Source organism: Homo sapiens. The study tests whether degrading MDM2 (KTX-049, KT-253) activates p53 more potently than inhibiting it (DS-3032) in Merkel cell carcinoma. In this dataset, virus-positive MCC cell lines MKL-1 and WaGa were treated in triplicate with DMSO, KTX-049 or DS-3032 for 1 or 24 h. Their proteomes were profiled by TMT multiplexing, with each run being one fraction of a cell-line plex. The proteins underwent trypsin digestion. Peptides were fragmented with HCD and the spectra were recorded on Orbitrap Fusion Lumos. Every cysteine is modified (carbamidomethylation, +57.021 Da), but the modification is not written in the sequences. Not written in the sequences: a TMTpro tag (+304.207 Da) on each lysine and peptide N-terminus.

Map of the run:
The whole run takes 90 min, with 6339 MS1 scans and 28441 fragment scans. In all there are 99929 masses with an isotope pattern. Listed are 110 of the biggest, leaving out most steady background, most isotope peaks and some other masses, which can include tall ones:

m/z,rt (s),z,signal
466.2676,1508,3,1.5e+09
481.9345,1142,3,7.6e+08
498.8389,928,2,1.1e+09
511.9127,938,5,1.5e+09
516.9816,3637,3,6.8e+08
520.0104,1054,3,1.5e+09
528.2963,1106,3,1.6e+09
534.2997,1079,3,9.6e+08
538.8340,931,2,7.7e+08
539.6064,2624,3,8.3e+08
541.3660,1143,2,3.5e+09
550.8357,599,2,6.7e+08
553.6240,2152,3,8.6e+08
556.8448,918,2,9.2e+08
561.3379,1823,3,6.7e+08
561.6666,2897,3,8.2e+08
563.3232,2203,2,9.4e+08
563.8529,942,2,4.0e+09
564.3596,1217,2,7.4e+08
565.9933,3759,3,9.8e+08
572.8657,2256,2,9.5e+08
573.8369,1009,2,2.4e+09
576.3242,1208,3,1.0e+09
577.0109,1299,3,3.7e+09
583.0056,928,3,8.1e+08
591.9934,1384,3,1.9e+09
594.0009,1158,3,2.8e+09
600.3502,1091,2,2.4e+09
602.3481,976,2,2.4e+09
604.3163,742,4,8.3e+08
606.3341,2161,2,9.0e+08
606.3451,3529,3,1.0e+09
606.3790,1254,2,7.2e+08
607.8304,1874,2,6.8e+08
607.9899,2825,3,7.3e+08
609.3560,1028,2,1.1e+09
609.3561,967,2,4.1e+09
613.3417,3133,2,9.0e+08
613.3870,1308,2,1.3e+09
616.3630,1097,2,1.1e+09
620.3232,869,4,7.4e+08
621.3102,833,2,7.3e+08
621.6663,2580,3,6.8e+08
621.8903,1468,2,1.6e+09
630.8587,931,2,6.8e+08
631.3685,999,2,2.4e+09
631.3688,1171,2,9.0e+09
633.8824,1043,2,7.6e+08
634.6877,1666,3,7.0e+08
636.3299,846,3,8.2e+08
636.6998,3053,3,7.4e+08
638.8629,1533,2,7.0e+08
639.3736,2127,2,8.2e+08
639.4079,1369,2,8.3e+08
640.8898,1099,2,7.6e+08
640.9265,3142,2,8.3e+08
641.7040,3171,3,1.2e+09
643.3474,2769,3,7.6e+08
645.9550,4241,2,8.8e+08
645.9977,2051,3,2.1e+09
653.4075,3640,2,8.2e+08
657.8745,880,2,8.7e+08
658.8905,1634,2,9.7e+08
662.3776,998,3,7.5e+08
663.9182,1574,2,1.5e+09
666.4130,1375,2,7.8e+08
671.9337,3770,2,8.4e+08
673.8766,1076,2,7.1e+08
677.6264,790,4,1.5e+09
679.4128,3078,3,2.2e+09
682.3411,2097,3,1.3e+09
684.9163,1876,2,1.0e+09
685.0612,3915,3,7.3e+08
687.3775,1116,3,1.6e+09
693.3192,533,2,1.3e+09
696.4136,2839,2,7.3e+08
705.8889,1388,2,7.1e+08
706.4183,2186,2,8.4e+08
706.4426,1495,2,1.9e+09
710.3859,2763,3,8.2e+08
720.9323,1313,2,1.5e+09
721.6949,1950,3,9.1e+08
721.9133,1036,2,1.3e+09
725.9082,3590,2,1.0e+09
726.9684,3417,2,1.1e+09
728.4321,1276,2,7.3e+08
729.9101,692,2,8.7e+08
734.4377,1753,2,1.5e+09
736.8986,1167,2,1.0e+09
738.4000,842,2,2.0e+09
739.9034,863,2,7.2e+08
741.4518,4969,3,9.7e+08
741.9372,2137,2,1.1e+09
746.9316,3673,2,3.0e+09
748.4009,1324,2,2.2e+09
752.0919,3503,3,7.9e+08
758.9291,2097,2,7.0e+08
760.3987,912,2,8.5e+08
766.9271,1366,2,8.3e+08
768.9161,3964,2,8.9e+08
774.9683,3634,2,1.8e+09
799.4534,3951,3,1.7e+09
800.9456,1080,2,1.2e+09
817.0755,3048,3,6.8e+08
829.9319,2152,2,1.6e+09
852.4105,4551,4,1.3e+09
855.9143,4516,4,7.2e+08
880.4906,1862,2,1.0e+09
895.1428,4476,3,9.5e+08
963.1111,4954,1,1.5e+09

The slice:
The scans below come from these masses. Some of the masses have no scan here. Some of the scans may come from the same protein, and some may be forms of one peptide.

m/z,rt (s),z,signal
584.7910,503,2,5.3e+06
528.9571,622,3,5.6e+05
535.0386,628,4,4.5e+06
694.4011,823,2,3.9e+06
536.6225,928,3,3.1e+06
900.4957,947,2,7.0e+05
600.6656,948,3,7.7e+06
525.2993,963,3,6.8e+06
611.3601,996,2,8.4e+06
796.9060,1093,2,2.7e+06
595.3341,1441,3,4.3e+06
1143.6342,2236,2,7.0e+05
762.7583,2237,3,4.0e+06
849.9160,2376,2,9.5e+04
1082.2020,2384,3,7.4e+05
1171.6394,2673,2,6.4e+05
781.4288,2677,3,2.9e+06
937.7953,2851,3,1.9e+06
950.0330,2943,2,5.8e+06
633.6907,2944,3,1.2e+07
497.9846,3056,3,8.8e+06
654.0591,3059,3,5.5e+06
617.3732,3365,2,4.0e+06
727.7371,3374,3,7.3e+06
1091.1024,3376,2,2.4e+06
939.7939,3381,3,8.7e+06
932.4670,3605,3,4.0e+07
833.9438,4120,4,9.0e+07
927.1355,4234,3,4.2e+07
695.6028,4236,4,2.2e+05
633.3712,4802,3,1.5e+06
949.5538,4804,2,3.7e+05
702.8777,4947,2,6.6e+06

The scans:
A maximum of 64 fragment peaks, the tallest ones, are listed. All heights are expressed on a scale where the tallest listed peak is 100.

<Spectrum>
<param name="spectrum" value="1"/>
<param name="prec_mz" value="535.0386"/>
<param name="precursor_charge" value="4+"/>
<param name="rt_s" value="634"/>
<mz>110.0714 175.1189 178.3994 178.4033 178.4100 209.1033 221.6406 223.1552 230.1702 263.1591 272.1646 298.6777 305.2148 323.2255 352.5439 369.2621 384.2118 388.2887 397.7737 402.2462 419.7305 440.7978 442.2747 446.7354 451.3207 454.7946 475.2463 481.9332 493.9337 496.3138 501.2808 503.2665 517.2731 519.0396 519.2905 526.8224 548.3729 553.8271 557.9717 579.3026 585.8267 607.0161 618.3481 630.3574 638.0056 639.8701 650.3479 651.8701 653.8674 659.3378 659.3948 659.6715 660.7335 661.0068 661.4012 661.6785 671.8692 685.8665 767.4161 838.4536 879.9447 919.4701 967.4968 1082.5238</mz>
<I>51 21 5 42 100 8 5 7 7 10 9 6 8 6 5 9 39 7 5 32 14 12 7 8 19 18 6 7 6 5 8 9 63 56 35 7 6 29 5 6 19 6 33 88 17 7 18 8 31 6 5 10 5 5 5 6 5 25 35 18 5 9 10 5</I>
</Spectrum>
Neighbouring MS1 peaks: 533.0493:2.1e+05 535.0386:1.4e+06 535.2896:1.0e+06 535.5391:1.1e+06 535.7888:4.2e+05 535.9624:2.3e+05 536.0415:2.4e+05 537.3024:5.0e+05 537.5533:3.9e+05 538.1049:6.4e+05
Assigned peaks: y5+ = 630.3574 | y4+ = 517.2731 | precursor-CH4SO++++ = 519.0396 | immonium H = 110.0714 | y6++ = 384.2118 | y6+ = 767.4161 | precursor-CH4SO++++ isotope = 519.2905 | y3+ = 402.2462 | b7++ = 685.8665 | y1+ = 175.1189 | b5++ = 585.8267 | y7+ = 838.4536 | b6++ = 650.3479 | b3++ = 454.7946 | y7++ = 419.7305 | y8+ = 967.4968 | b8+++ = 503.2665 | b1++ = 369.2621 | AH internal = 209.1033 | tag ion = 305.2148 | b10+++ = 579.3026 | y8-H2O++ = 475.2463 | y9+ = 1082.5238 | b2++ = 397.7737
Top hit: KGNM(+15.99)DEAHIDQVR, 99%

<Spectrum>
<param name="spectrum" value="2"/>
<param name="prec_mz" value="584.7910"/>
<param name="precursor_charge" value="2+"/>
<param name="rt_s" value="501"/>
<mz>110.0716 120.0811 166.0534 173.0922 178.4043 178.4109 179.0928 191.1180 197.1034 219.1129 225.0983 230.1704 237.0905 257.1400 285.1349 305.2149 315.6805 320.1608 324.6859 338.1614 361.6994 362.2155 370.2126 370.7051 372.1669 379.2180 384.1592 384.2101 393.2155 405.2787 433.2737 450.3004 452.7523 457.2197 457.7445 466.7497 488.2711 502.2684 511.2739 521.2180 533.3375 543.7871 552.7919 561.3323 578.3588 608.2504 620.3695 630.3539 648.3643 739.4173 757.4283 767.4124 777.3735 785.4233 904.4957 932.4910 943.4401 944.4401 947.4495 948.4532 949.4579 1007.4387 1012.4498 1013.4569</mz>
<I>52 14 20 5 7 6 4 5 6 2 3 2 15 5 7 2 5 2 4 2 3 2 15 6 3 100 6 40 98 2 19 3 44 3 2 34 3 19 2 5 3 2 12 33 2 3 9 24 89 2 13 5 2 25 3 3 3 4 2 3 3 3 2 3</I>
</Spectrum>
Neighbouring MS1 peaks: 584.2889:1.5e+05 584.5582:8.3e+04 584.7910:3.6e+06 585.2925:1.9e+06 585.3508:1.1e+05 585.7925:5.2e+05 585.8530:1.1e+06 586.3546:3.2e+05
Assigned peaks: b4++ = 393.2155 | b3+ = 648.3643 | immonium H = 110.0716 | b4-H2O++ = 384.2101 | b5++ = 466.7497 | b2+ = 561.3323 | b4+ = 785.4233 | b3-H2O+ = 630.3539 | y1+ = 166.0534 | b1+ = 433.2737 | b6++ = 502.2684 | y2+ = 237.0905 | immonium F = 120.0811 | a4+ = 757.4283 | precursor-CH4SO++ = 552.7919 | a3+ = 620.3695 | HF internal = 285.1349 | y3+ = 384.1592 | SH-CO internal = 197.1034 | HF-CO internal = 257.1400 | y2-CH4SO+ = 173.0922 | y4+ = 521.2180 | b4-H2O+ = 767.4124 | FA-CO internal = 191.1180 | a2+ = 533.3375 | SHF internal = 372.1669 | y4-CH4SO+ = 457.2197 | b5+ = 932.4910 | SH internal = 225.0983 | a5+ = 904.4957 | y5+ = 608.2504 | b5-H2O++ = 457.7445 | tag ion = 305.2149 | FA internal = 219.1129 | a1+ = 405.2787 | y3-CH4SO+ = 320.1608
Top hit: QQSHFAM(+15.99), 99%

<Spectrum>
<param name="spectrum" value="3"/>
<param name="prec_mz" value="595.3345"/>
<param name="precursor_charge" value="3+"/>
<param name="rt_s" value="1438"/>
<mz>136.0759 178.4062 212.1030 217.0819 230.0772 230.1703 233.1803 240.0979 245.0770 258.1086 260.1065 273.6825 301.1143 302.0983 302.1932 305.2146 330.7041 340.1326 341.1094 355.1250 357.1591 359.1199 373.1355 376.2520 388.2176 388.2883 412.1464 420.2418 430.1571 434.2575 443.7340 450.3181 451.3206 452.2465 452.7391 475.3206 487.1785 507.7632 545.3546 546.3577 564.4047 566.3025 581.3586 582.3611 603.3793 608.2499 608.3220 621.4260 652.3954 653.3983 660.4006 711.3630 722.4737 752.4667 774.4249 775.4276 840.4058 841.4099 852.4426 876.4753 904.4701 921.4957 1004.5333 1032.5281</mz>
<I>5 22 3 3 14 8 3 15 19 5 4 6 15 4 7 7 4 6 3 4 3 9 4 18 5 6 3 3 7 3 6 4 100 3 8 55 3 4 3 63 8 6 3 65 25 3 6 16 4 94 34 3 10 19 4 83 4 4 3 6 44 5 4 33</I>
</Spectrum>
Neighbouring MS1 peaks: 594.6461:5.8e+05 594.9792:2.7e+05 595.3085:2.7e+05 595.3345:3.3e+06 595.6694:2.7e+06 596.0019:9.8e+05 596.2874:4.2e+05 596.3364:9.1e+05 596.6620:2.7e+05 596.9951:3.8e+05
Assigned peaks: y1+ = 451.3206 | y3+ = 653.3983 | b6+ = 775.4276 | y2+ = 582.3611 | b3+ = 546.3577 | b2+ = 475.3206 | b7+ = 904.4701 | b5+ = 660.4006 | b8+ = 1032.5281 | b4+ = 603.3793 | y4+ = 752.4667 | DE internal = 245.0770 | b1+ = 376.2520 | AGGD internal = 301.1143 | EQ-H2O internal = 240.0979 | GGD internal = 230.0772 | GGDE internal = 359.1199 | tag ion = 305.2146 | GDEQ internal = 430.1571 | a7+ = 876.4753 | EQ internal = 258.1086 | a8+ = 1004.5333 | DEQ-H2O internal = 355.1250 | GDE internal = 302.0983 | DEQ internal = 373.1355 | DE-CO internal = 217.0819
Top hit: AVAGGDEQVAMK, 99%

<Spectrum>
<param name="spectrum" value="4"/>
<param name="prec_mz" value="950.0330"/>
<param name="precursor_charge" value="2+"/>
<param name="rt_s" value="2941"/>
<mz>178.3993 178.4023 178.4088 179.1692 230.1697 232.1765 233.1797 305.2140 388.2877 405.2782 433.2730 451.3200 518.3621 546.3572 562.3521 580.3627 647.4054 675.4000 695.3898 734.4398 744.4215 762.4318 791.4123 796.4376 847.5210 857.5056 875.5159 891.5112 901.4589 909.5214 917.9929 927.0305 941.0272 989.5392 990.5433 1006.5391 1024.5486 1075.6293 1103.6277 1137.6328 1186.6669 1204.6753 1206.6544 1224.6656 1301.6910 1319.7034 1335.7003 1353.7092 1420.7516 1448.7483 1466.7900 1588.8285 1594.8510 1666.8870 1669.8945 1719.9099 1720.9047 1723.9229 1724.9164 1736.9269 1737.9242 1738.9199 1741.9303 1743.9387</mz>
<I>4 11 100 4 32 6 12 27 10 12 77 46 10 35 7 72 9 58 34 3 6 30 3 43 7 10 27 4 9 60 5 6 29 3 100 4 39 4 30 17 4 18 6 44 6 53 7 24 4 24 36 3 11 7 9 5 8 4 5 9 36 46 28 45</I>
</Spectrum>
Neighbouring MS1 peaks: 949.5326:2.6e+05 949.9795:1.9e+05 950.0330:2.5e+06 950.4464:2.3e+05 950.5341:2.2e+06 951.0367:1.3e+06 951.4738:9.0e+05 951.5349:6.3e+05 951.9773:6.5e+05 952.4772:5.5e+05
Assigned peaks: b6+ = 990.5433 | b1+ = 433.2730 | y2+ = 580.3627 | y5+ = 909.5214 | b3+ = 675.4000 | b9+ = 1319.7034 | y1+ = 451.3200 | y8+ = 1224.6656 | y4+ = 796.4376 | y6+ = 1024.5486 | y10+ = 1466.7900 | b2+ = 546.3572 | y3+ = 695.3898 | b7+ = 1103.6277 | b4+ = 762.4318 | precursor-H2O++ = 941.0272 | tag ion = 305.2140 | b5+ = 875.5159 | y9+ = 1353.7092 | b10+ = 1448.7483 | b8+ = 1204.6753 | y7+ = 1137.6328 | a1+ = 405.2782 | b5-H2O+ = 857.5056 | a2+ = 518.3621 | a3+ = 647.4054 | y2-H2O+ = 562.3521 | y9-H2O+ = 1335.7003 | a5+ = 847.5210 | b4-H2O+ = 744.4215 | b9-H2O+ = 1301.6910 | y8-H2O+ = 1206.6544 | a10+ = 1420.7516 | a7+ = 1075.6293 | y6-H2O+ = 1006.5391 | b8-H2O+ = 1186.6669 | y5-H2O+ = 891.5112 | a4+ = 734.4398
Top hit: QLESLDLTDEK, 99%

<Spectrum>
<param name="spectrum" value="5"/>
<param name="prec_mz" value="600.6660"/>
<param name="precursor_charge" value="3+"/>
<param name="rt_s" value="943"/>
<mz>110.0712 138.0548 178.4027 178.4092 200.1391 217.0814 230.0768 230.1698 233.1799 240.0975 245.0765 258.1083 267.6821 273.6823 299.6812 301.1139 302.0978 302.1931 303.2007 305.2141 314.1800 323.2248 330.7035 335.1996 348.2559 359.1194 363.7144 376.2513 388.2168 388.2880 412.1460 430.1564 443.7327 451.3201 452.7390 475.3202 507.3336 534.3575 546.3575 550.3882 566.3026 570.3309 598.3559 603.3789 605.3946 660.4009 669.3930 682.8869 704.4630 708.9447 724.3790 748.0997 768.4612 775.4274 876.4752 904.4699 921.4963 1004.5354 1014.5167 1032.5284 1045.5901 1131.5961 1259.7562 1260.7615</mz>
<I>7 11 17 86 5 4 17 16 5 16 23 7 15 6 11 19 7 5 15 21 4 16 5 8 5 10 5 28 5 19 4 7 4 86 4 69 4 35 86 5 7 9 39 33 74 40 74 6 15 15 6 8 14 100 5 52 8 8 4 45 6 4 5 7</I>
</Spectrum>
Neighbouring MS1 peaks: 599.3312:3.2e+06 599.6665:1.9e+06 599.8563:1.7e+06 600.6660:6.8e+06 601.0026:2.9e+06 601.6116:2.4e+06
Relative to scan 3, the neutral mass is about 15.99 Da heavier. The peaks in common include that scan's b2+, b3+, b4+, b5+, b6+, b7+, b8+ and y1+. Shifted by that mass: scan 3's y2+ to 598.3559, y3+ to 669.3930, y4+ to 768.4612.
Assigned peaks: b6+ = 775.4274 | y1+ = 451.3201 | b3+ = 546.3575 | y3+ = 669.3930 | y3-CH4SO+ = 605.3946 | b2+ = 475.3202 | b7+ = 904.4699 | b8+ = 1032.5284 | b5+ = 660.4009 | y2+ = 598.3559 | y2-CH4SO+ = 534.3575 | b4+ = 603.3789 | b1+ = 376.2513 | DE internal = 245.0765 | tag ion = 305.2141 | AGGD internal = 301.1139 | GGD internal = 230.0768 | EQ-H2O internal = 240.0975 | y4-CH4SO+ = 704.4630 | y3-CH4SO++ = 303.2007 | y2-CH4SO++ = 267.6821 | y4+ = 768.4612 | y2++ = 299.6812 | GGDE internal = 359.1194 | y3++ = 335.1996 | a8+ = 1004.5354 | GDEQ internal = 430.1564 | GDE internal = 302.0978 | EQ internal = 258.1083 | a7+ = 876.4752 | a1+ = 348.2559 | DE-CO internal = 217.0814 | b9+ = 1131.5961 | b8-H2O+ = 1014.5167
Top hit: AVAGGDEQVAM(+15.99)K, 99%

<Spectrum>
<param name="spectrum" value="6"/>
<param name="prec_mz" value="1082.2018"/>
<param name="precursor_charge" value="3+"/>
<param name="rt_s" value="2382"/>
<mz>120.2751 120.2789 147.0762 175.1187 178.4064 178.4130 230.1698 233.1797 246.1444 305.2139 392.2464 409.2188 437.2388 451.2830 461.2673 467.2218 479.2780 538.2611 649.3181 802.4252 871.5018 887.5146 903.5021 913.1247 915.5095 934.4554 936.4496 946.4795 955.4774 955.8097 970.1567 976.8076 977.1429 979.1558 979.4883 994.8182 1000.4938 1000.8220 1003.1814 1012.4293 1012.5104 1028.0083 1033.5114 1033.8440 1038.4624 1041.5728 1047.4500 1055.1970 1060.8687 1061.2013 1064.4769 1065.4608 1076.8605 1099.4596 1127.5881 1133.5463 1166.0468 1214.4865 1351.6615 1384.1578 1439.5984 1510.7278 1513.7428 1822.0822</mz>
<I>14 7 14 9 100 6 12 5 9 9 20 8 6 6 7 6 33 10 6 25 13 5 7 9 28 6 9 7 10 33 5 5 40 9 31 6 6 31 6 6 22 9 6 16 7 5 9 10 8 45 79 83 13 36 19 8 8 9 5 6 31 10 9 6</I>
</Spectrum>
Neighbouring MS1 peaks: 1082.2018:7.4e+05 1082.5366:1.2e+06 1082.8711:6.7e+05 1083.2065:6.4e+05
Assigned peaks: no ion series assigned
Top hit: no confident match

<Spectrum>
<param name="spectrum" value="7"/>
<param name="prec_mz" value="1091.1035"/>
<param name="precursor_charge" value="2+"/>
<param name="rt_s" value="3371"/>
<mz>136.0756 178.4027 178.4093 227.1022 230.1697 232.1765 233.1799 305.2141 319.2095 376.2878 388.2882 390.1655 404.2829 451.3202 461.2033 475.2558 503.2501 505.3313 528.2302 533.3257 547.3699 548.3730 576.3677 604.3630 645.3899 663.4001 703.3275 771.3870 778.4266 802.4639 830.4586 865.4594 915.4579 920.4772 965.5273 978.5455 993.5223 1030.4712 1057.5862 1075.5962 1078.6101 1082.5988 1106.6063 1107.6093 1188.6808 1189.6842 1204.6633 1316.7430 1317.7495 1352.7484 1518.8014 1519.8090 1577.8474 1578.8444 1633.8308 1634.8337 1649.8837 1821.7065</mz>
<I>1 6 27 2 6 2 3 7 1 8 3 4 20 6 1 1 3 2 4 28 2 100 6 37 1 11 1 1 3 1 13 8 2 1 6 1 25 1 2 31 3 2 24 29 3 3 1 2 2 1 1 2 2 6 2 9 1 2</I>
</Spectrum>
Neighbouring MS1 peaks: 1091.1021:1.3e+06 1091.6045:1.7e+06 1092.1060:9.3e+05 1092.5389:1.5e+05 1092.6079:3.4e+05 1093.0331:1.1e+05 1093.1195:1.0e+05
Assigned peaks: y2+ = 548.3730 | b3+ = 604.3630 | y7+ = 1075.5962 | b7+ isotope = 1107.6093 | b2+ = 533.3257 | b6+ = 993.5223 | b7+ = 1106.6063 | b1+ = 404.2829 | b5+ = 830.4586 | y3+ = 663.4001 | y5+ = 865.4594 | a1+ = 376.2878 | tag ion = 305.2141 | a6+ = 965.5273 | y1+ = 451.3202 | a3+ = 576.3677 | PEY internal = 390.1655 | PISDD internal = 528.2302 | a7+ = 1078.6101 | y4+ = 778.4266 | y8+ isotope = 1189.6842 | y8+ = 1188.6808 | PEYI internal = 503.2501 | b9+ isotope = 1317.7495 | y7-H2O+ = 1057.5862 | a2+ = 505.3313 | b12+ = 1633.8308 | b9+ = 1316.7430 | PE internal = 227.1022 | y11+ = 1577.8474 | b11+ isotope = 1519.8090 | a5+ = 802.4639 | y6+ = 978.5455 | APEY internal = 461.2033 | y3-H2O+ = 645.3899 | b11+ = 1518.8014 | immonium Y = 136.0756
Top hit: VEAPEYIPISDDPK, 99%

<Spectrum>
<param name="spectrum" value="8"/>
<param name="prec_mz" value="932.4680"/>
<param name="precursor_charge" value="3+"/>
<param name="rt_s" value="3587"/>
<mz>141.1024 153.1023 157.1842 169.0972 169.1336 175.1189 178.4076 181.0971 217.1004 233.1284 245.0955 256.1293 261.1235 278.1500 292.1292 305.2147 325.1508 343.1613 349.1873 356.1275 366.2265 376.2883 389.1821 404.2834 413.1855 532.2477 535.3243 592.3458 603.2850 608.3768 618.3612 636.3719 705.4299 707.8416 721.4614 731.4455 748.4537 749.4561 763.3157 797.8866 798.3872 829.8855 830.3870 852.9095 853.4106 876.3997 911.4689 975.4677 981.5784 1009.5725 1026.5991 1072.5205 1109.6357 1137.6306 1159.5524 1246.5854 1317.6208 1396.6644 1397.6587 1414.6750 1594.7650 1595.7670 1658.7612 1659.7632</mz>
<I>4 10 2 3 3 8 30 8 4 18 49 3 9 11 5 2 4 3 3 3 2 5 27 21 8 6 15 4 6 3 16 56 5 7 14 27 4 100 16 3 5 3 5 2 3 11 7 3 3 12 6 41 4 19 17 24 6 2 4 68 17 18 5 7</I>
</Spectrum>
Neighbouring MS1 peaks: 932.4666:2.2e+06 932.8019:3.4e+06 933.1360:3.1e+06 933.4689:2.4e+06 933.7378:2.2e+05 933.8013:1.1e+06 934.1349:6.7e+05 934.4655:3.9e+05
Assigned peaks: b4+ = 749.4561 | y14+ = 1414.6750 | b3+ = 636.3719 | PM(+15.99) internal = 245.0955 | y10+ = 1072.5205 | PYQ internal = 389.1821 | b4-H2O+ = 731.4455 | y12+ = 1246.5854 | b1+ = 404.2834 | b7+ = 1137.6306 | PY-CO internal = 233.1284 | y16-CH4SO+ isotope = 1595.7670 | y11+ = 1159.5524 | y16-CH4SO+ = 1594.7650 | y7+ = 763.3157 | b3-H2O+ = 618.3612 | b2+ = 535.3243 | a4+ = 721.4614 | b6+ = 1009.5725 | y8+ = 876.3997 | PY internal = 261.1235 | PM(+15.99)PA internal = 413.1855 | y1+ = 175.1189 | y14++ = 707.8416 | y16+ isotope = 1659.7632 | y6+ = 603.2850 | y5+ = 532.2477 | y13+ = 1317.6208 | y16-CH4SO++ isotope = 798.3872 | a1+ = 376.2883 | y16++ isotope = 830.3870 | y16+ = 1658.7612 | YQ internal = 292.1292 | a7+ = 1109.6357 | PM(+15.99)-CO internal = 217.1004 | PA-CO internal = 141.1024 | y14-NH3+ = 1397.6587 | y16-CH4SO++ = 797.8866 | PASS internal = 343.1613 | PAS internal = 256.1293 | y9+ = 975.4677 | a6+ = 981.5784 | a3+ = 608.3768 | y16++ = 829.8855 | PA internal = 169.0972 | tag ion = 305.2147 | y14-H2O+ = 1396.6644
Top hit: VMTIPYQPM(+15.99)PASSPVICAGGQDR, 99%

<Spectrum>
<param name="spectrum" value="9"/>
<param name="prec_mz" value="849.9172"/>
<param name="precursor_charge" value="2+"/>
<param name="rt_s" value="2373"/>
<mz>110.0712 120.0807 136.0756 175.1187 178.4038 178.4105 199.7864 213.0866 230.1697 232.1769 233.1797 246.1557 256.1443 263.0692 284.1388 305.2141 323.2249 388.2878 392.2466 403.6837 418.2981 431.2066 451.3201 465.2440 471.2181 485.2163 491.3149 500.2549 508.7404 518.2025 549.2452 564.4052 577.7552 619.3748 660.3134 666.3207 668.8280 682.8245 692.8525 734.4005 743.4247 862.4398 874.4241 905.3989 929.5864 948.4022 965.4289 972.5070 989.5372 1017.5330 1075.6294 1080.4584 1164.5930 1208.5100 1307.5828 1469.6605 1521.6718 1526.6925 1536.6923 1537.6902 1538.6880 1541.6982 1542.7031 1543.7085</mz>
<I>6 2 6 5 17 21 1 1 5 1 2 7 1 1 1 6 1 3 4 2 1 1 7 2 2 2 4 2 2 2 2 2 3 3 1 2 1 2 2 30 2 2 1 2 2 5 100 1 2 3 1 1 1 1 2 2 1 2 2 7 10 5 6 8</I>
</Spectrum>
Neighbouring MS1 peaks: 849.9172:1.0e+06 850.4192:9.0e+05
Assigned peaks: y7+ = 965.4289 | b4+ = 734.4005 | y2+ = 246.1557 | tag ion = 305.2141 | y1+ = 175.1187 | y7-NH3+ = 948.4022 | b1+ = 392.2466 | b2+ = 491.3149 | b6+ = 1017.5330 | b3+ = 619.3748 | immonium F = 120.0807 | y4-NH3+ = 518.2025 | y10+ = 1307.5828 | a6+ = 989.5372 | y8+ = 1080.4584 | b7+ = 1164.5930 | PW internal = 284.1388 | PW-CO internal = 256.1443 | y9+ = 1208.5100 | PWF internal = 431.2066 | DP internal = 213.0866
Top hit: SVQDPWFCEAR, 99%

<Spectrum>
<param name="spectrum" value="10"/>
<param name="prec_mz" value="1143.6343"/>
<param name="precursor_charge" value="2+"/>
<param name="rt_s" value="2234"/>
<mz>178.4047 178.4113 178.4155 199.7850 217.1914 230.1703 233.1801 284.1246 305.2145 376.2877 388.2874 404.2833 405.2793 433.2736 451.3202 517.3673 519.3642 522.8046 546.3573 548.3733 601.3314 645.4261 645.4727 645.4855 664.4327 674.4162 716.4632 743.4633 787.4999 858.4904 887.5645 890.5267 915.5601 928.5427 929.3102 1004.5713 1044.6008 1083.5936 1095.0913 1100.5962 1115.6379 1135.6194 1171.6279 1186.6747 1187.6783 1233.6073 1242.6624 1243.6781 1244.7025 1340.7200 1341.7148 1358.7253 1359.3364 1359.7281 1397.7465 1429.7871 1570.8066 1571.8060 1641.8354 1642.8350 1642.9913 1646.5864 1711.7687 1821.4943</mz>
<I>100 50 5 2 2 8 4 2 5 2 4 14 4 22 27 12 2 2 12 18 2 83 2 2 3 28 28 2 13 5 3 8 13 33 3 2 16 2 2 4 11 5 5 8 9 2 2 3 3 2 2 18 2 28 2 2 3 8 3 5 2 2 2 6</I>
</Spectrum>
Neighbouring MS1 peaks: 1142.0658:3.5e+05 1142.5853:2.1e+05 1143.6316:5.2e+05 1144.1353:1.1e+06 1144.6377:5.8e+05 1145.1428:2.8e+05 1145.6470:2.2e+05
Assigned peaks: y3+ = 645.4261 | y6+ = 928.5427 | b10+ isotope = 1359.7281 | b3+ = 674.4162 | y4+ = 716.4632 | y1+ = 451.3202 | b1+ = 433.2736 | y2+ = 548.3733 | b10+ = 1358.7253 | b6+ = 1044.6008 | b4+ = 787.4999 | b5+ = 915.5601 | b2+ = 546.3573 | b7+ = 1115.6379 | b8+ isotope = 1187.6783 | b8+ = 1186.6747 | tag ion = 305.2145 | y9+ = 1171.6279 | b13+ isotope = 1642.8350 | y8+ = 1100.5962 | a1+ = 405.2793 | b12+ = 1570.8066 | b13+ = 1641.8354 | a5+ = 887.5645 | b10-H2O+ isotope = 1341.7148 | y10+ = 1242.6624 | b10-H2O+ = 1340.7200 | PDA internal = 284.1246
Top hit: QLQLQEAAGDPDAPPK, 99%

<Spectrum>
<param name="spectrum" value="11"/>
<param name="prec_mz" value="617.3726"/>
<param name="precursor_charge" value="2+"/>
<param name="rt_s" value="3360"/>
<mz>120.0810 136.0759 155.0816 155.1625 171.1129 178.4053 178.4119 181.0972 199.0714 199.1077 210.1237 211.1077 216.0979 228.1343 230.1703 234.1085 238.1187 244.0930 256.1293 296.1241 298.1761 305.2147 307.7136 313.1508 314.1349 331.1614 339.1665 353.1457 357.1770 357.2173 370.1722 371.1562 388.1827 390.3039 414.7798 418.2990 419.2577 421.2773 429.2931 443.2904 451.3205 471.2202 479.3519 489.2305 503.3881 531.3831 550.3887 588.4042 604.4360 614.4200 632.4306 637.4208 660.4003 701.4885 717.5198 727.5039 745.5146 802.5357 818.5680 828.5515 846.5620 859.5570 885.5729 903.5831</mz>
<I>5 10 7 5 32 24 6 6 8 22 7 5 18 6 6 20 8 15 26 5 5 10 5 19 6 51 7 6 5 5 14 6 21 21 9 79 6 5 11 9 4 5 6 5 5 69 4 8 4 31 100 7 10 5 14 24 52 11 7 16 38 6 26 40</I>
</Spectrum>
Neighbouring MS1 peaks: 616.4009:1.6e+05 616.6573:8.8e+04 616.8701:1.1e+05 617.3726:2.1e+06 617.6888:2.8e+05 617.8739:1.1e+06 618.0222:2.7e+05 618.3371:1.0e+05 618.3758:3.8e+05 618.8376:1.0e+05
Assigned peaks: b3+ = 632.4306 | b1+ = 418.2990 | b2+ = 531.3831 | b4+ = 745.5146 | y3+ = 331.1614 | b6+ = 903.5831 | b5+ = 846.5620 | PT-CO internal = 171.1129 | b3-H2O+ = 614.4200 | b6-H2O+ = 885.5729 | TGP internal = 256.1293 | b4-H2O+ = 727.5039 | PT internal = 199.1077 | y4+ = 388.1827 | a1+ = 390.3039 | y2+ = 234.1085 | y3-H2O+ = 313.1508 | y2-H2O+ = 216.0979 | b5-H2O+ = 828.5515 | y4-H2O+ = 370.1722 | a4+ = 717.5198 | tag ion = 305.2147 | TGP-H2O internal = 238.1187 | GP internal = 155.0816 | a5+ = 818.5680 | y3-NH3+ = 314.1349 | PT-H2O internal = 181.0972 | y4-NH3+ = 371.1562 | TGPT internal = 357.1770 | y5-H2O+ = 471.2202 | a2+ = 503.3881 | y5+ = 489.2305 | a3+ = 604.4360
Top hit: IITLTGPTN, 99%

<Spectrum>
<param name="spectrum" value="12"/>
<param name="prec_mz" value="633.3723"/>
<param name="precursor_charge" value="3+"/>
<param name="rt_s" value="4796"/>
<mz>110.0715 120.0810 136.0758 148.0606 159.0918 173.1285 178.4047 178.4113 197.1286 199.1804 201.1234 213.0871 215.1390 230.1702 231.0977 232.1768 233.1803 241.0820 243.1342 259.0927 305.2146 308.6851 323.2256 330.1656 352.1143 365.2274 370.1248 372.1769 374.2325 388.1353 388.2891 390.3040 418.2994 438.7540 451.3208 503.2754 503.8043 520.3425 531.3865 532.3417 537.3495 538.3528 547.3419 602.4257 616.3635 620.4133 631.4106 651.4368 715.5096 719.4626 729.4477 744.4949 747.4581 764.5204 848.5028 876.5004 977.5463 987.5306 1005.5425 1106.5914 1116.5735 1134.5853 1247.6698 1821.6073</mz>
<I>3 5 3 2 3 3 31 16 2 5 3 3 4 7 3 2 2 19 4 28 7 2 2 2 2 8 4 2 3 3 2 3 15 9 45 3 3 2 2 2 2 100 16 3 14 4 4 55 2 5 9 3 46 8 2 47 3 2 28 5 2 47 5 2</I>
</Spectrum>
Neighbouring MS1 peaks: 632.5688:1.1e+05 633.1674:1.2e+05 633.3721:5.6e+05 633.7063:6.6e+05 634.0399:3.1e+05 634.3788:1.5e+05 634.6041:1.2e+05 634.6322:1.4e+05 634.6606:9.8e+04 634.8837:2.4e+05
Assigned peaks: y2+ = 538.3528 | y3+ = 651.4368 | b7+ = 1134.5853 | b5+ = 876.5004 | b4+ = 747.4581 | y1+ = 451.3208 | EE internal = 259.0927 | b6+ = 1005.5425 | EE-H2O internal = 241.0820 | b2+ = 547.3419 | b1+ = 418.2994 | b3-H2O+ = 616.3635 | b4-H2O+ = 729.4477 | y4+ = 764.5204 | tag ion = 305.2146 | a7+ = 1106.5914 | a4+ = 719.4626 | b8+ = 1247.6698 | EEE-H2O internal = 370.1248 | LE-CO internal = 215.1390 | LE internal = 243.1342 | EE-CO internal = 231.0977 | a1+ = 390.3040 | SL internal = 201.1234 | EEE internal = 388.1353 | SL-CO internal = 173.1285 | a6+ = 977.5463 | LEE internal = 372.1769 | b7-H2O+ = 1116.5735 | a5+ = 848.5028 | y2-H2O+ = 520.3425 | ESL internal = 330.1656 | b6-H2O+ = 987.5306
Top hit: IESLEEEIISK, 99%

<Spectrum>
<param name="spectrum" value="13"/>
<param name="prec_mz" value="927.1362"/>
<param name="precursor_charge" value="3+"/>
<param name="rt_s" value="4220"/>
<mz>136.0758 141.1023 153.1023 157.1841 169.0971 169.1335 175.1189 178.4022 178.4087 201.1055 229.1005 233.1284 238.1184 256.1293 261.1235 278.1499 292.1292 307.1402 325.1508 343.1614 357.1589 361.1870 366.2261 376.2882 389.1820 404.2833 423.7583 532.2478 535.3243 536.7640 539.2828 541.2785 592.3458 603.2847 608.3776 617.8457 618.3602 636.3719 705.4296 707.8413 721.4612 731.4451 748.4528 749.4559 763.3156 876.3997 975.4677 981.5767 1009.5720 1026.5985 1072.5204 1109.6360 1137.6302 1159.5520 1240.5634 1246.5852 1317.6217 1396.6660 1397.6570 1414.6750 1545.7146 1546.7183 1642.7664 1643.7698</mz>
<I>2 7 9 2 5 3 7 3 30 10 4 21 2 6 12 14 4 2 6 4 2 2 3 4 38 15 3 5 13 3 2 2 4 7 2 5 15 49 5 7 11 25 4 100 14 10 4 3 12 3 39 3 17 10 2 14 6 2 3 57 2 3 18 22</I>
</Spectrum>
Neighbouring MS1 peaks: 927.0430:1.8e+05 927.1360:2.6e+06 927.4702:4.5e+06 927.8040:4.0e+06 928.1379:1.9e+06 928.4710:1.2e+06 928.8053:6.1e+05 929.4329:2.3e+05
Relative to scan 8, this peptide measures about 16.00 Da lighter. Recurring here: scan 8's y8+, y9+, y10+, y11+, y12+, y13+, y14+ and y14++. Moved by the same mass: scan 8's y16+ to 1642.7664.
Assigned peaks: b4+ = 749.4559 | y14+ = 1414.6750 | b3+ = 636.3719 | y10+ = 1072.5204 | PYQ internal = 389.1820 | b4-H2O+ = 731.4451 | y16+ isotope = 1643.7698 | PY-CO internal = 233.1284 | y16+ = 1642.7664 | b7+ = 1137.6302 | b1+ = 404.2833 | b3-H2O+ = 618.3602 | y12+ = 1246.5852 | y7+ = 763.3156 | b2+ = 535.3243 | PY internal = 261.1235 | b6+ = 1009.5720 | a4+ = 721.4612 | y11+ = 1159.5520 | y8+ = 876.3997 | PM-CO internal = 201.1055 | y14++ = 707.8413 | y1+ = 175.1189 | y6+ = 603.2847 | PA-CO internal = 141.1023 | PAS internal = 256.1293 | y13+ = 1317.6217 | y5+ = 532.2478 | PA internal = 169.0971 | PM internal = 229.1005 | PASS internal = 343.1614 | y9+ = 975.4677 | YQ internal = 292.1292 | a1+ = 376.2882 | y14-NH3+ = 1397.6570 | y10++ = 536.7640 | a6+ = 981.5767 | a7+ = 1109.6360 | y15+ isotope = 1546.7183 | QPM internal = 357.1589 | y15+ = 1545.7146 | y4++ = 238.1184 | PASSPV internal = 539.2828 | y14-H2O+ = 1396.6660 | PVICA internal = 541.2785 | immonium Y = 136.0758 | a3+ = 608.3776
Top hit: VMTIPYQPMPASSPVICAGGQDR, 99%

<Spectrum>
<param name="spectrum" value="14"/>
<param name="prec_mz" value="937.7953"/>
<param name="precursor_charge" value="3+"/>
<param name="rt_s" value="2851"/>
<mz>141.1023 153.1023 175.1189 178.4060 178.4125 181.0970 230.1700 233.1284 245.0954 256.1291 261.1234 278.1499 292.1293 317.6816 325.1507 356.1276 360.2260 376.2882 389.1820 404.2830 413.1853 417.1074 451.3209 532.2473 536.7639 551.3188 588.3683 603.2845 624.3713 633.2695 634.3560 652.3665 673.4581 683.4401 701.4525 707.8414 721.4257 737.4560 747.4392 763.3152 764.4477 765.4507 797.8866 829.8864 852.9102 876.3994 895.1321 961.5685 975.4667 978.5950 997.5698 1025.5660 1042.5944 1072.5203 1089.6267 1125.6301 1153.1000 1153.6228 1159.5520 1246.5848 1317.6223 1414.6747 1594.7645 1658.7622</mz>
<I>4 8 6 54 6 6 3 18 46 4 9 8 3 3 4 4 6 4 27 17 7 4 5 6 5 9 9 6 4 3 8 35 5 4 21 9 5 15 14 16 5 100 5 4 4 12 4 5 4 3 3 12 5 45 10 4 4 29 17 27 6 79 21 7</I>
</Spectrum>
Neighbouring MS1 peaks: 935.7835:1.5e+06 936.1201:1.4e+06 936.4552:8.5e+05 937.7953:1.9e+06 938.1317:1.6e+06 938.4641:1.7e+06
Relative to scan 8, this peptide measures about 15.98 Da heavier. The peaks in common include that scan's y10+, y11+, y12+, y13+, y14+, y14++, y16+ and y16++. Shifted by that mass: scan 8's b2+ to 551.3188, b3+ to 652.3665, b4+ to 765.4507, b6+ to 1025.5660, b7+ to 1153.6228.
Assigned peaks: b4+ = 765.4507 | y14+ = 1414.6747 | PM(+15.99) internal = 245.0954 | y10+ = 1072.5203 | b3+ = 652.3665 | b7+ = 1153.6228 | PYQ internal = 389.1820 | y12+ = 1246.5848 | y16-CH4SO+ = 1594.7645 | b4-CH4SO+ = 701.4525 | PY-CO internal = 233.1284 | y11+ = 1159.5520 | b1+ = 404.2830 | y7+ = 763.3152 | a4+ = 737.4560 | b4-H2O+ = 747.4392 | y8+ = 876.3994 | b6+ = 1025.5660 | b7-CH4SO+ = 1089.6267 | y14++ = 707.8414 | b2+ = 551.3188 | b3-CH4SO+ = 588.3683 | PY internal = 261.1234 | b3-H2O+ = 634.3560 | PM(+15.99)PA internal = 413.1853 | y16+ = 1658.7622 | y6+ = 603.2845 | y1+ = 175.1189 | y5+ = 532.2473 | y13+ = 1317.6223 | y10++ = 536.7639 | y16-CH4SO++ = 797.8866 | b6-CH4SO+ = 961.5685 | a1+ = 376.2882 | a7+ = 1125.6301 | y9+ = 975.4667 | a3+ = 624.3713 | y16++ = 829.8864 | PAS internal = 256.1291 | YQ internal = 292.1293 | PYQPM(+15.99) internal = 633.2695 | a6+ = 997.5698
Top hit: VM(+15.99)TIPYQPM(+15.99)PASSPVICAGGQDR, 99%

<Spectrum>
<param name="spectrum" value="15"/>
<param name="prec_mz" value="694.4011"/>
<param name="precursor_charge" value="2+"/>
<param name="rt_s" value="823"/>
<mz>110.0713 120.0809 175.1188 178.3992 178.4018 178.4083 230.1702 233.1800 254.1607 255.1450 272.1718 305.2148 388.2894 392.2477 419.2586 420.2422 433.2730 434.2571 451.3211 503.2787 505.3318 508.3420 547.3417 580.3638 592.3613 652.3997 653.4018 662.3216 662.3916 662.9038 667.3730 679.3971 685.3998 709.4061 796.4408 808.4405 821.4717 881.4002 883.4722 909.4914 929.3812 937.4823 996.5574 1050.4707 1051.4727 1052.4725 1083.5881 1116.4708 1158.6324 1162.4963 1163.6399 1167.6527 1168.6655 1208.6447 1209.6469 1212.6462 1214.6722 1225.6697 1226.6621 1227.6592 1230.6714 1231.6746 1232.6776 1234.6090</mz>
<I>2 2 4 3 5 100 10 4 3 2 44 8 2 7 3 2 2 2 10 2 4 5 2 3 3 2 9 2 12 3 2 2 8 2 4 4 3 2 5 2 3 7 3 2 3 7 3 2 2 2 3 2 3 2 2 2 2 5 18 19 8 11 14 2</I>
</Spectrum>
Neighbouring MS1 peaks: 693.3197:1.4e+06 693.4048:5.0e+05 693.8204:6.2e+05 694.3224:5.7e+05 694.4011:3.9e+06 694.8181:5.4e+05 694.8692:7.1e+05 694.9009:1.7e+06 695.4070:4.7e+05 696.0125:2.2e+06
Assigned peaks: y1+ = 451.3211 | tag ion = 305.2148 | precursor-H2O++ = 685.3998 | b6+ = 937.4823 | b1+ = 392.2477 | y5+ = 883.4722 | y4+ = 796.4408 | b2+ = 505.3318 | b5+ = 808.4405 | y2+ = 580.3638 | y6+ = 996.5574 | b3+ = 592.3613 | b4+ = 679.3971 | y3+ = 709.4061 | a6+ = 909.4914
Top hit: SLSSEEK, 90%

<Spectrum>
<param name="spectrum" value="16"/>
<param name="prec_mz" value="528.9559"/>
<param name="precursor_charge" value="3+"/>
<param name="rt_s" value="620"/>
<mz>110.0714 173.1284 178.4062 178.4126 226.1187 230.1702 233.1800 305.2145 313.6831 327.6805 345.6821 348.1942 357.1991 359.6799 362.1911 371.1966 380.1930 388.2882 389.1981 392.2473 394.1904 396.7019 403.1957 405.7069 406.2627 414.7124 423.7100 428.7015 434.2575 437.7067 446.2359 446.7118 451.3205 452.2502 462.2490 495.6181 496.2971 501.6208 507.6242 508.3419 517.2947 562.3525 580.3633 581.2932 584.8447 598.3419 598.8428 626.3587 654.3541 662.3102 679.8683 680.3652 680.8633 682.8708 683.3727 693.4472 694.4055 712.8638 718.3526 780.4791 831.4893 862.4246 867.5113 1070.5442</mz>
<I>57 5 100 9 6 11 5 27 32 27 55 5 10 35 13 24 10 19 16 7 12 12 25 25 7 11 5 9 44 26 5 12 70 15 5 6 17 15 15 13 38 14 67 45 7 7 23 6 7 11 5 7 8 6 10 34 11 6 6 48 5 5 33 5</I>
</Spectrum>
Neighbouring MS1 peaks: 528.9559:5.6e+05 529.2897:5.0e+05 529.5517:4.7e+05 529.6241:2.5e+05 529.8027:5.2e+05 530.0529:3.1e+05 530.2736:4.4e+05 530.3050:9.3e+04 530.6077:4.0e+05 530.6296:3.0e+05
Assigned peaks: y1+ = 451.3205 | y2+ = 580.3633 | immonium H = 110.0714 | y4+ = 780.4791 | b2+ = 581.2932 | b1+ = 434.2575 | b2-CH4SO+ = 517.2947 | b3++ = 359.6799 | y3+ = 693.4472 | y5+ = 867.5113 | tag ion = 305.2145 | b5-H2O++ = 437.7067 | b4++ = 403.1957 | precursor-CH4SO+++ = 507.6242 | y2-H2O+ = 562.3525 | b4-H2O++ = 394.1904 | b5++ = 446.7118 | b3-CH4SO+ = 654.3541 | a1+ = 406.2627 | b3+ = 718.3526 | b7-CH4SO+ = 1070.5442
Top hit: EM(+15.99)HSSLEK, 99%

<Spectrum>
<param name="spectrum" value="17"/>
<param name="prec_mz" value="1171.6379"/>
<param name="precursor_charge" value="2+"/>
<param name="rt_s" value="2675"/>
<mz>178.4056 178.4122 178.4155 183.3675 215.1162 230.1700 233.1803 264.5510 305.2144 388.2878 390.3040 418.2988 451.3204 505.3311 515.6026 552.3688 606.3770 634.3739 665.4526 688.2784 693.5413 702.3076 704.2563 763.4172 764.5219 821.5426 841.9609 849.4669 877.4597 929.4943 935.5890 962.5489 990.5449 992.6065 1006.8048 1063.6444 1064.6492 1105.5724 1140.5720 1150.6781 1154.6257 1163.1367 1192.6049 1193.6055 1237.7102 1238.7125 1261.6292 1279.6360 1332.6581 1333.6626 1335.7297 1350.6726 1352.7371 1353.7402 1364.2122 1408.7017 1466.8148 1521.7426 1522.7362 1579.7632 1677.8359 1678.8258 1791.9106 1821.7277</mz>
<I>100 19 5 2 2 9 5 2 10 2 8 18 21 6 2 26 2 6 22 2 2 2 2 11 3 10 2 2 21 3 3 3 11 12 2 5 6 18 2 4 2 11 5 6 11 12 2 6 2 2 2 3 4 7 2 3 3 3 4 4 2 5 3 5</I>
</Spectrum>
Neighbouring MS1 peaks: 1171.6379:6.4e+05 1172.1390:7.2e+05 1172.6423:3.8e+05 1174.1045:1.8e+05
Assigned peaks: y2+ = 552.3688 | y3+ = 665.4526 | b5+ = 877.4597 | y1+ = 451.3204 | b1+ = 418.2988 | b7+ = 1105.5724 | y10+ isotope = 1238.7125 | y7+ = 992.6065 | b4+ = 763.4172 | y10+ = 1237.7102 | b6+ = 990.5449 | precursor-NH3++ = 1163.1367 | tag ion = 305.2144 | y5+ = 821.5426 | a1+ = 390.3040 | y11+ isotope = 1353.7402 | b2+ = 505.3311 | b3+ = 634.3739 | y8+ isotope = 1064.6492 | b9+ = 1279.6360 | b8+ isotope = 1193.6055 | y8+ = 1063.6444 | b8+ = 1192.6049 | y11+ = 1352.7371 | y9+ = 1150.6781 | b12+ isotope = 1522.7362 | y6+ = 935.5890 | b10+ = 1350.6726 | y4+ = 764.5219 | a6+ = 962.5489 | b12+ = 1521.7426 | b9-H2O+ = 1261.6292 | b10-H2O+ isotope = 1333.6626 | a5+ = 849.4669 | a3+ = 606.3770 | b10-H2O+ = 1332.6581 | b14+ = 1677.8359
Top hit: LSEENIDSSAGNGVLTK, 99%

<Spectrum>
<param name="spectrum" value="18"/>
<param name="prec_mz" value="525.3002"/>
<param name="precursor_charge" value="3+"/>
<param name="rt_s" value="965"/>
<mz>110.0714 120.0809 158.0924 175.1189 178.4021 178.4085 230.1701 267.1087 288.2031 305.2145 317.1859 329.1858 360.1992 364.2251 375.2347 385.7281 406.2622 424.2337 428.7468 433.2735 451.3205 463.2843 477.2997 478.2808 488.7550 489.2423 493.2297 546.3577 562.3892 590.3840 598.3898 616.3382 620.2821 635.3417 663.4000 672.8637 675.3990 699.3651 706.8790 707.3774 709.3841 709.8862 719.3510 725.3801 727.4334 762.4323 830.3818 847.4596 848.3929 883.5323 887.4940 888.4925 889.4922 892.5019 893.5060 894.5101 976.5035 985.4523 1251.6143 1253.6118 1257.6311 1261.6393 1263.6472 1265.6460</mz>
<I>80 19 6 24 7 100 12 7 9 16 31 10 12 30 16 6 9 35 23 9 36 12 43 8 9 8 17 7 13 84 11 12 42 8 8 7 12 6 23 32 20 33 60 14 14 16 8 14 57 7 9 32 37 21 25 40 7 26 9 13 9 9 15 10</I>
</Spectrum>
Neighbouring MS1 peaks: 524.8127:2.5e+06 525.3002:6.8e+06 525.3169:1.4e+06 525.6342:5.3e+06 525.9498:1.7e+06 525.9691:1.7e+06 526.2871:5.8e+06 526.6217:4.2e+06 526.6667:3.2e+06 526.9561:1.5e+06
Assigned peaks: y1+ = 451.3205 | b5++ = 424.2337 | b3++ = 317.1859 | immonium F = 120.0809 | tag ion = 305.2145 | b5+ = 847.4596 | y3+ = 727.4334 | b3-NH3+ = 616.3382 | y2+ = 598.3898 | b6++ = 488.7550 | b6+ = 976.5035
Top hit: RGDVDEFK, 95%

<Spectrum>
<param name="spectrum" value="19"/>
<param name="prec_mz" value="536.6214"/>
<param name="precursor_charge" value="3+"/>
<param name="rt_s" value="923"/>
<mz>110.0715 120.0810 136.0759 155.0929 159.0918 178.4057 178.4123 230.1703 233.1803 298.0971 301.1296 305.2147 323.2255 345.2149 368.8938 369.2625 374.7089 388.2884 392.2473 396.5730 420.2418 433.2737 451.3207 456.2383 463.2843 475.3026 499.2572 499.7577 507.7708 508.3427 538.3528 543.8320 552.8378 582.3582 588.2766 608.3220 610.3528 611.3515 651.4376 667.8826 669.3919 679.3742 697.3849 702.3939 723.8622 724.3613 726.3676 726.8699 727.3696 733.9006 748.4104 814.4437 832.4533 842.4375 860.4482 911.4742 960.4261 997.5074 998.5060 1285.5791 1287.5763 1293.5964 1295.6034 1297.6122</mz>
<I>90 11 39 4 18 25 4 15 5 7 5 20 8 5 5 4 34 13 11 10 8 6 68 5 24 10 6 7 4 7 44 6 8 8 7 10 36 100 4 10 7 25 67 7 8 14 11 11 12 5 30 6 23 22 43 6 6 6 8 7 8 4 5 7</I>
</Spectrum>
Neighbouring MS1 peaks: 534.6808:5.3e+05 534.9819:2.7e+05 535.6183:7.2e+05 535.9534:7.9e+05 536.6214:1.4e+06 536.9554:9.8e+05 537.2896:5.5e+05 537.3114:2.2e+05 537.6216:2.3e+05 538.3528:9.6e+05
Assigned peaks: y2+ = 611.3515 | immonium H = 110.0715 | y1+ = 451.3207 | b4+ = 697.3849 | b5+ = 860.4482 | immonium Y = 136.0759 | b3+ = 610.3528 | y3++ = 374.7089 | y3+ = 748.4104 | b4-H2O+ = 679.3742 | b2+ = 463.2843 | a5+ = 832.4533 | b5-H2O+ = 842.4375 | tag ion = 305.2147 | b1+ = 392.2473 | immonium F = 120.0810 | y5+ = 998.5060 | a3+ = 582.3582 | a4+ = 669.3919 | HC internal = 298.0971 | y5++ = 499.7577 | b6++ = 499.2572 | y4+ = 911.4742 | b6+ = 997.5074 | YH internal = 301.1296 | y4++ = 456.2383
Top hit: SAFSYHCK, 99%

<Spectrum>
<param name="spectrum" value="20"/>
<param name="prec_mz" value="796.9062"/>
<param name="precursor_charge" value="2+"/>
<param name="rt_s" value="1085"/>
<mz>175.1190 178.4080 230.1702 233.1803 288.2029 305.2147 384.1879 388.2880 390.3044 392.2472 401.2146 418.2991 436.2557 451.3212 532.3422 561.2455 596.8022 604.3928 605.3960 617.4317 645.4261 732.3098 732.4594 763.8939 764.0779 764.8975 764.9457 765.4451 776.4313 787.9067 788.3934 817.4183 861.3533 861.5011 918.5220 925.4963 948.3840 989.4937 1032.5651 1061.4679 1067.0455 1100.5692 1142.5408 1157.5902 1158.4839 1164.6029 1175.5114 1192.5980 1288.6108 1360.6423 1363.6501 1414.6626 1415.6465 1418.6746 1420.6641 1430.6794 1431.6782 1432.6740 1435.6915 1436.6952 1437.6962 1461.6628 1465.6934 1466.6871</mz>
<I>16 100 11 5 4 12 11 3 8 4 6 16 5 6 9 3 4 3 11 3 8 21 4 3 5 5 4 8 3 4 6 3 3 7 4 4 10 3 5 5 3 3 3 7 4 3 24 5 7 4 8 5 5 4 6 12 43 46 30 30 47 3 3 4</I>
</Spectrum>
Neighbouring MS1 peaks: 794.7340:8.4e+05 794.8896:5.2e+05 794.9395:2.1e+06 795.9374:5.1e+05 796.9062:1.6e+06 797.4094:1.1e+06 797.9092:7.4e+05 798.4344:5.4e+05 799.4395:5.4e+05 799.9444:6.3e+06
Assigned peaks: y10+ = 1175.5114 | y6+ = 732.3098 | y1+ = 175.1190 | b1+ = 418.2991 | tag ion = 305.2147 | y3-NH3+ = 384.1879 | y8+ = 948.3840 | b2+ = 532.3422 | a1+ = 390.3044 | b3+ = 645.4261 | b5+ = 861.5011 | precursor-NH3++ = 788.3934 | y3+ = 401.2146 | y9+ = 1061.4679 | b8+ = 1192.5980 | b7+ = 1032.5651 | y10-NH3+ = 1158.4839 | b4+ = 732.4594 | precursor-H2O++ = 787.9067 | b6+ = 918.5220 | y4+ = 561.2455 | a3+ = 617.4317 | a8+ = 1164.6029 | y7+ = 861.3533
Top hit: INISEGNCPER, 99%

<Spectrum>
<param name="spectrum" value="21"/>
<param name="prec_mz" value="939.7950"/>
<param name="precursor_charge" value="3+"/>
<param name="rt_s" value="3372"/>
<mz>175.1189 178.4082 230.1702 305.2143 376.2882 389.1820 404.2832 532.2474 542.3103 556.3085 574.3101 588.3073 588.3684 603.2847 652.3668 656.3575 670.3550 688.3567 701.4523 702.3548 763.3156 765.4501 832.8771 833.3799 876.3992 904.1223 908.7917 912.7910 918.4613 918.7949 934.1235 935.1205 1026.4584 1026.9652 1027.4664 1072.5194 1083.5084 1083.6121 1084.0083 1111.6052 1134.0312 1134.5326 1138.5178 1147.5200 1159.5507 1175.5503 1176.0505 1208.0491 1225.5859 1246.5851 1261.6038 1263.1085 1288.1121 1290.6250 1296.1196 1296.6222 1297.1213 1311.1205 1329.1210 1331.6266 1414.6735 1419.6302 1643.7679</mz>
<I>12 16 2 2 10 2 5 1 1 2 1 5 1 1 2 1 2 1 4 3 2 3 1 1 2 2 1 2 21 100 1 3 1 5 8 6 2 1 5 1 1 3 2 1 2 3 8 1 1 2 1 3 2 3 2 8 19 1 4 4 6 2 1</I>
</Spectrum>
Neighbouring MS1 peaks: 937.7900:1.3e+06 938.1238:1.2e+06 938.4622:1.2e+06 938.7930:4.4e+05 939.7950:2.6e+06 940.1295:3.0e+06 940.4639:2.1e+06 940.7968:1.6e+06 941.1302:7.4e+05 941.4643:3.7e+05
Assigned peaks: no ion series assigned
Top hit: unidentified

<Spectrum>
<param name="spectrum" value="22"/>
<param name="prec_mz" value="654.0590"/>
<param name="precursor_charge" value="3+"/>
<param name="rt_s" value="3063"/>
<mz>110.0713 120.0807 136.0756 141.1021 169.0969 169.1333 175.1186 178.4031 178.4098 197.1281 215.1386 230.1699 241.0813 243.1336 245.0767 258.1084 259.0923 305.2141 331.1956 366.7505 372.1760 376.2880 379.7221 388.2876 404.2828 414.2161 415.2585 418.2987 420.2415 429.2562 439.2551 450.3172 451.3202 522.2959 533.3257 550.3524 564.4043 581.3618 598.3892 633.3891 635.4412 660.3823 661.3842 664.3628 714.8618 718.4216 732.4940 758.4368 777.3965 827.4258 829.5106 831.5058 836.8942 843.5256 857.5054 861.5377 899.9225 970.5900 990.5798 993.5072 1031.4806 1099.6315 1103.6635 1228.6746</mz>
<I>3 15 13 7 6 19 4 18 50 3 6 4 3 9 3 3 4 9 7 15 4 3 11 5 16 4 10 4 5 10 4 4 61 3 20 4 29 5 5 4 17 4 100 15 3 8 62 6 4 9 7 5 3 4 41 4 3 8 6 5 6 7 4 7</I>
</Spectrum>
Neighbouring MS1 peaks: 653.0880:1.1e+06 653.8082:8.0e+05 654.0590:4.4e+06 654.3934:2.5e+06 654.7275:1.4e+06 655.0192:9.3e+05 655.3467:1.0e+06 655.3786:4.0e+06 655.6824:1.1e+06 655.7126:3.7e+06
Assigned peaks: b3+ = 661.3842 | y4+ = 732.4940 | y1+ = 451.3202 | b5+ = 857.5054 | y2+ = 564.4043 | b2+ = 533.3257 | PV-CO internal = 169.1333 | y3+ = 635.4412 | b1+ = 404.2828 | y4++ = 366.7505 | IE internal = 243.1336 | tag ion = 305.2141 | b6+ = 970.5900 | PA-CO internal = 141.1021 | b7+ = 1099.6315 | a5+ = 829.5106 | b8+ = 1228.6746 | PA internal = 169.0969 | b4+ = 758.4368 | y6+ = 990.5798 | IE-CO internal = 215.1386 | a3+ = 633.3891 | y7+ = 1103.6635 | EE internal = 259.0923 | y5+ = 861.5377 | IEE internal = 372.1760 | y5-H2O+ = 843.5256 | PVIE internal = 439.2551 | EE-H2O internal = 241.0813 | PV internal = 197.1281 | EQ internal = 258.1084 | a1+ = 376.2880
Top hit: VEQPVIEEPALK, 99%

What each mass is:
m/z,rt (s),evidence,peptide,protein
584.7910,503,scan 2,QQSHFAM(+15.99),PCBP1
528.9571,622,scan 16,EM(+15.99)HSSLEK,PHF21A
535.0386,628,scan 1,KGNM(+15.99)DEAHIDQVR,KNOP1
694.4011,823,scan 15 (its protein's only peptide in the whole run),SLSSEEK,ING4 (rests on one peptide)
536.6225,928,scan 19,SAFSYHCK,RBCK1
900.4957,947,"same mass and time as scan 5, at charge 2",AVAGGDEQVAM(+15.99)K,RBCK1
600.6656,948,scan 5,AVAGGDEQVAM(+15.99)K,RBCK1
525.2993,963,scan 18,RGDVDEFK,FAM118B
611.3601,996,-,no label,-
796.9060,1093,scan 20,INISEGNCPER,PCBP1 (or a close relative)
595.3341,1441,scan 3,AVAGGDEQVAMK,RBCK1
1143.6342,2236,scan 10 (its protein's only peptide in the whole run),QLQLQEAAGDPDAPPK,ZFTRAF1 (rests on one peptide)
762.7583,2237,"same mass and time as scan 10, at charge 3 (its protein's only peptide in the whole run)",QLQLQEAAGDPDAPPK,ZFTRAF1 (rests on one peptide)
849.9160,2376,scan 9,SVQDPWFCEAR,KNOP1
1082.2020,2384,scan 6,no label,-
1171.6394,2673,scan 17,LSEENIDSSAGNGVLTK,RELCH
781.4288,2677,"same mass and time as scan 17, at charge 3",LSEENIDSSAGNGVLTK,RELCH
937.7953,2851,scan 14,VM(+15.99)TIPYQPM(+15.99)PASSPVICAGGQDR,PCBP1
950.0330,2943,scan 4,QLESLDLTDEK,FAM118B
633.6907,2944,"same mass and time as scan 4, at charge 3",QLESLDLTDEK,FAM118B
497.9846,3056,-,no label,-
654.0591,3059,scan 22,VEQPVIEEPALK,KNOP1
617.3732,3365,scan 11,IITLTGPTN,PCBP1
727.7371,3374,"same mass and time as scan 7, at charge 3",VEAPEYIPISDDPK,KNOP1
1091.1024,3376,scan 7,VEAPEYIPISDDPK,KNOP1
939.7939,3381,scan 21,no label,-
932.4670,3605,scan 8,VMTIPYQPM(+15.99)PASSPVICAGGQDR,PCBP1
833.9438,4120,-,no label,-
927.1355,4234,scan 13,VMTIPYQPMPASSPVICAGGQDR,PCBP1
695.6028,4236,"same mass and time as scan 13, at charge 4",VMTIPYQPMPASSPVICAGGQDR,PCBP1
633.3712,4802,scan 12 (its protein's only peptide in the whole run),IESLEEEIISK,RAD51B (rests on one peptide)
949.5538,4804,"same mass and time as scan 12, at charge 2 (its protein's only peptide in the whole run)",IESLEEEIISK,RAD51B (rests on one peptide)
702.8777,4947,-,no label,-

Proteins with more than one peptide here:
- Scans 1, 7, 9 and 22: 4 peptides of Lysine-rich nucleolar protein 1 (KNOP1, Q1ED39). These scans cover residues 165-175, 250-263, 276-287 and 319-331 of its 458 residues.
- Scans 2, 8, 11, 13, 14 and 20: 4 peptides of Poly(rC)-binding protein 1 (PCBP1, Q15365). These scans cover residues 47-66, 178-200 and 244-250 of its 356 residues. 1 of the peptides could also come from a close relative.
- Scans 3, 5 and 19: 2 peptides of RanBP-type and C3HC4-type zinc finger-containing protein 1 (RBCK1, Q9BYM8). These scans cover residues 18-29 and 365-372 of its 510 residues.
- Scans 4 and 18: 2 peptides of Protein FAM118B (FAM118B, Q9BPY3). These scans cover residues 178-188 and 280-287 of its 351 residues.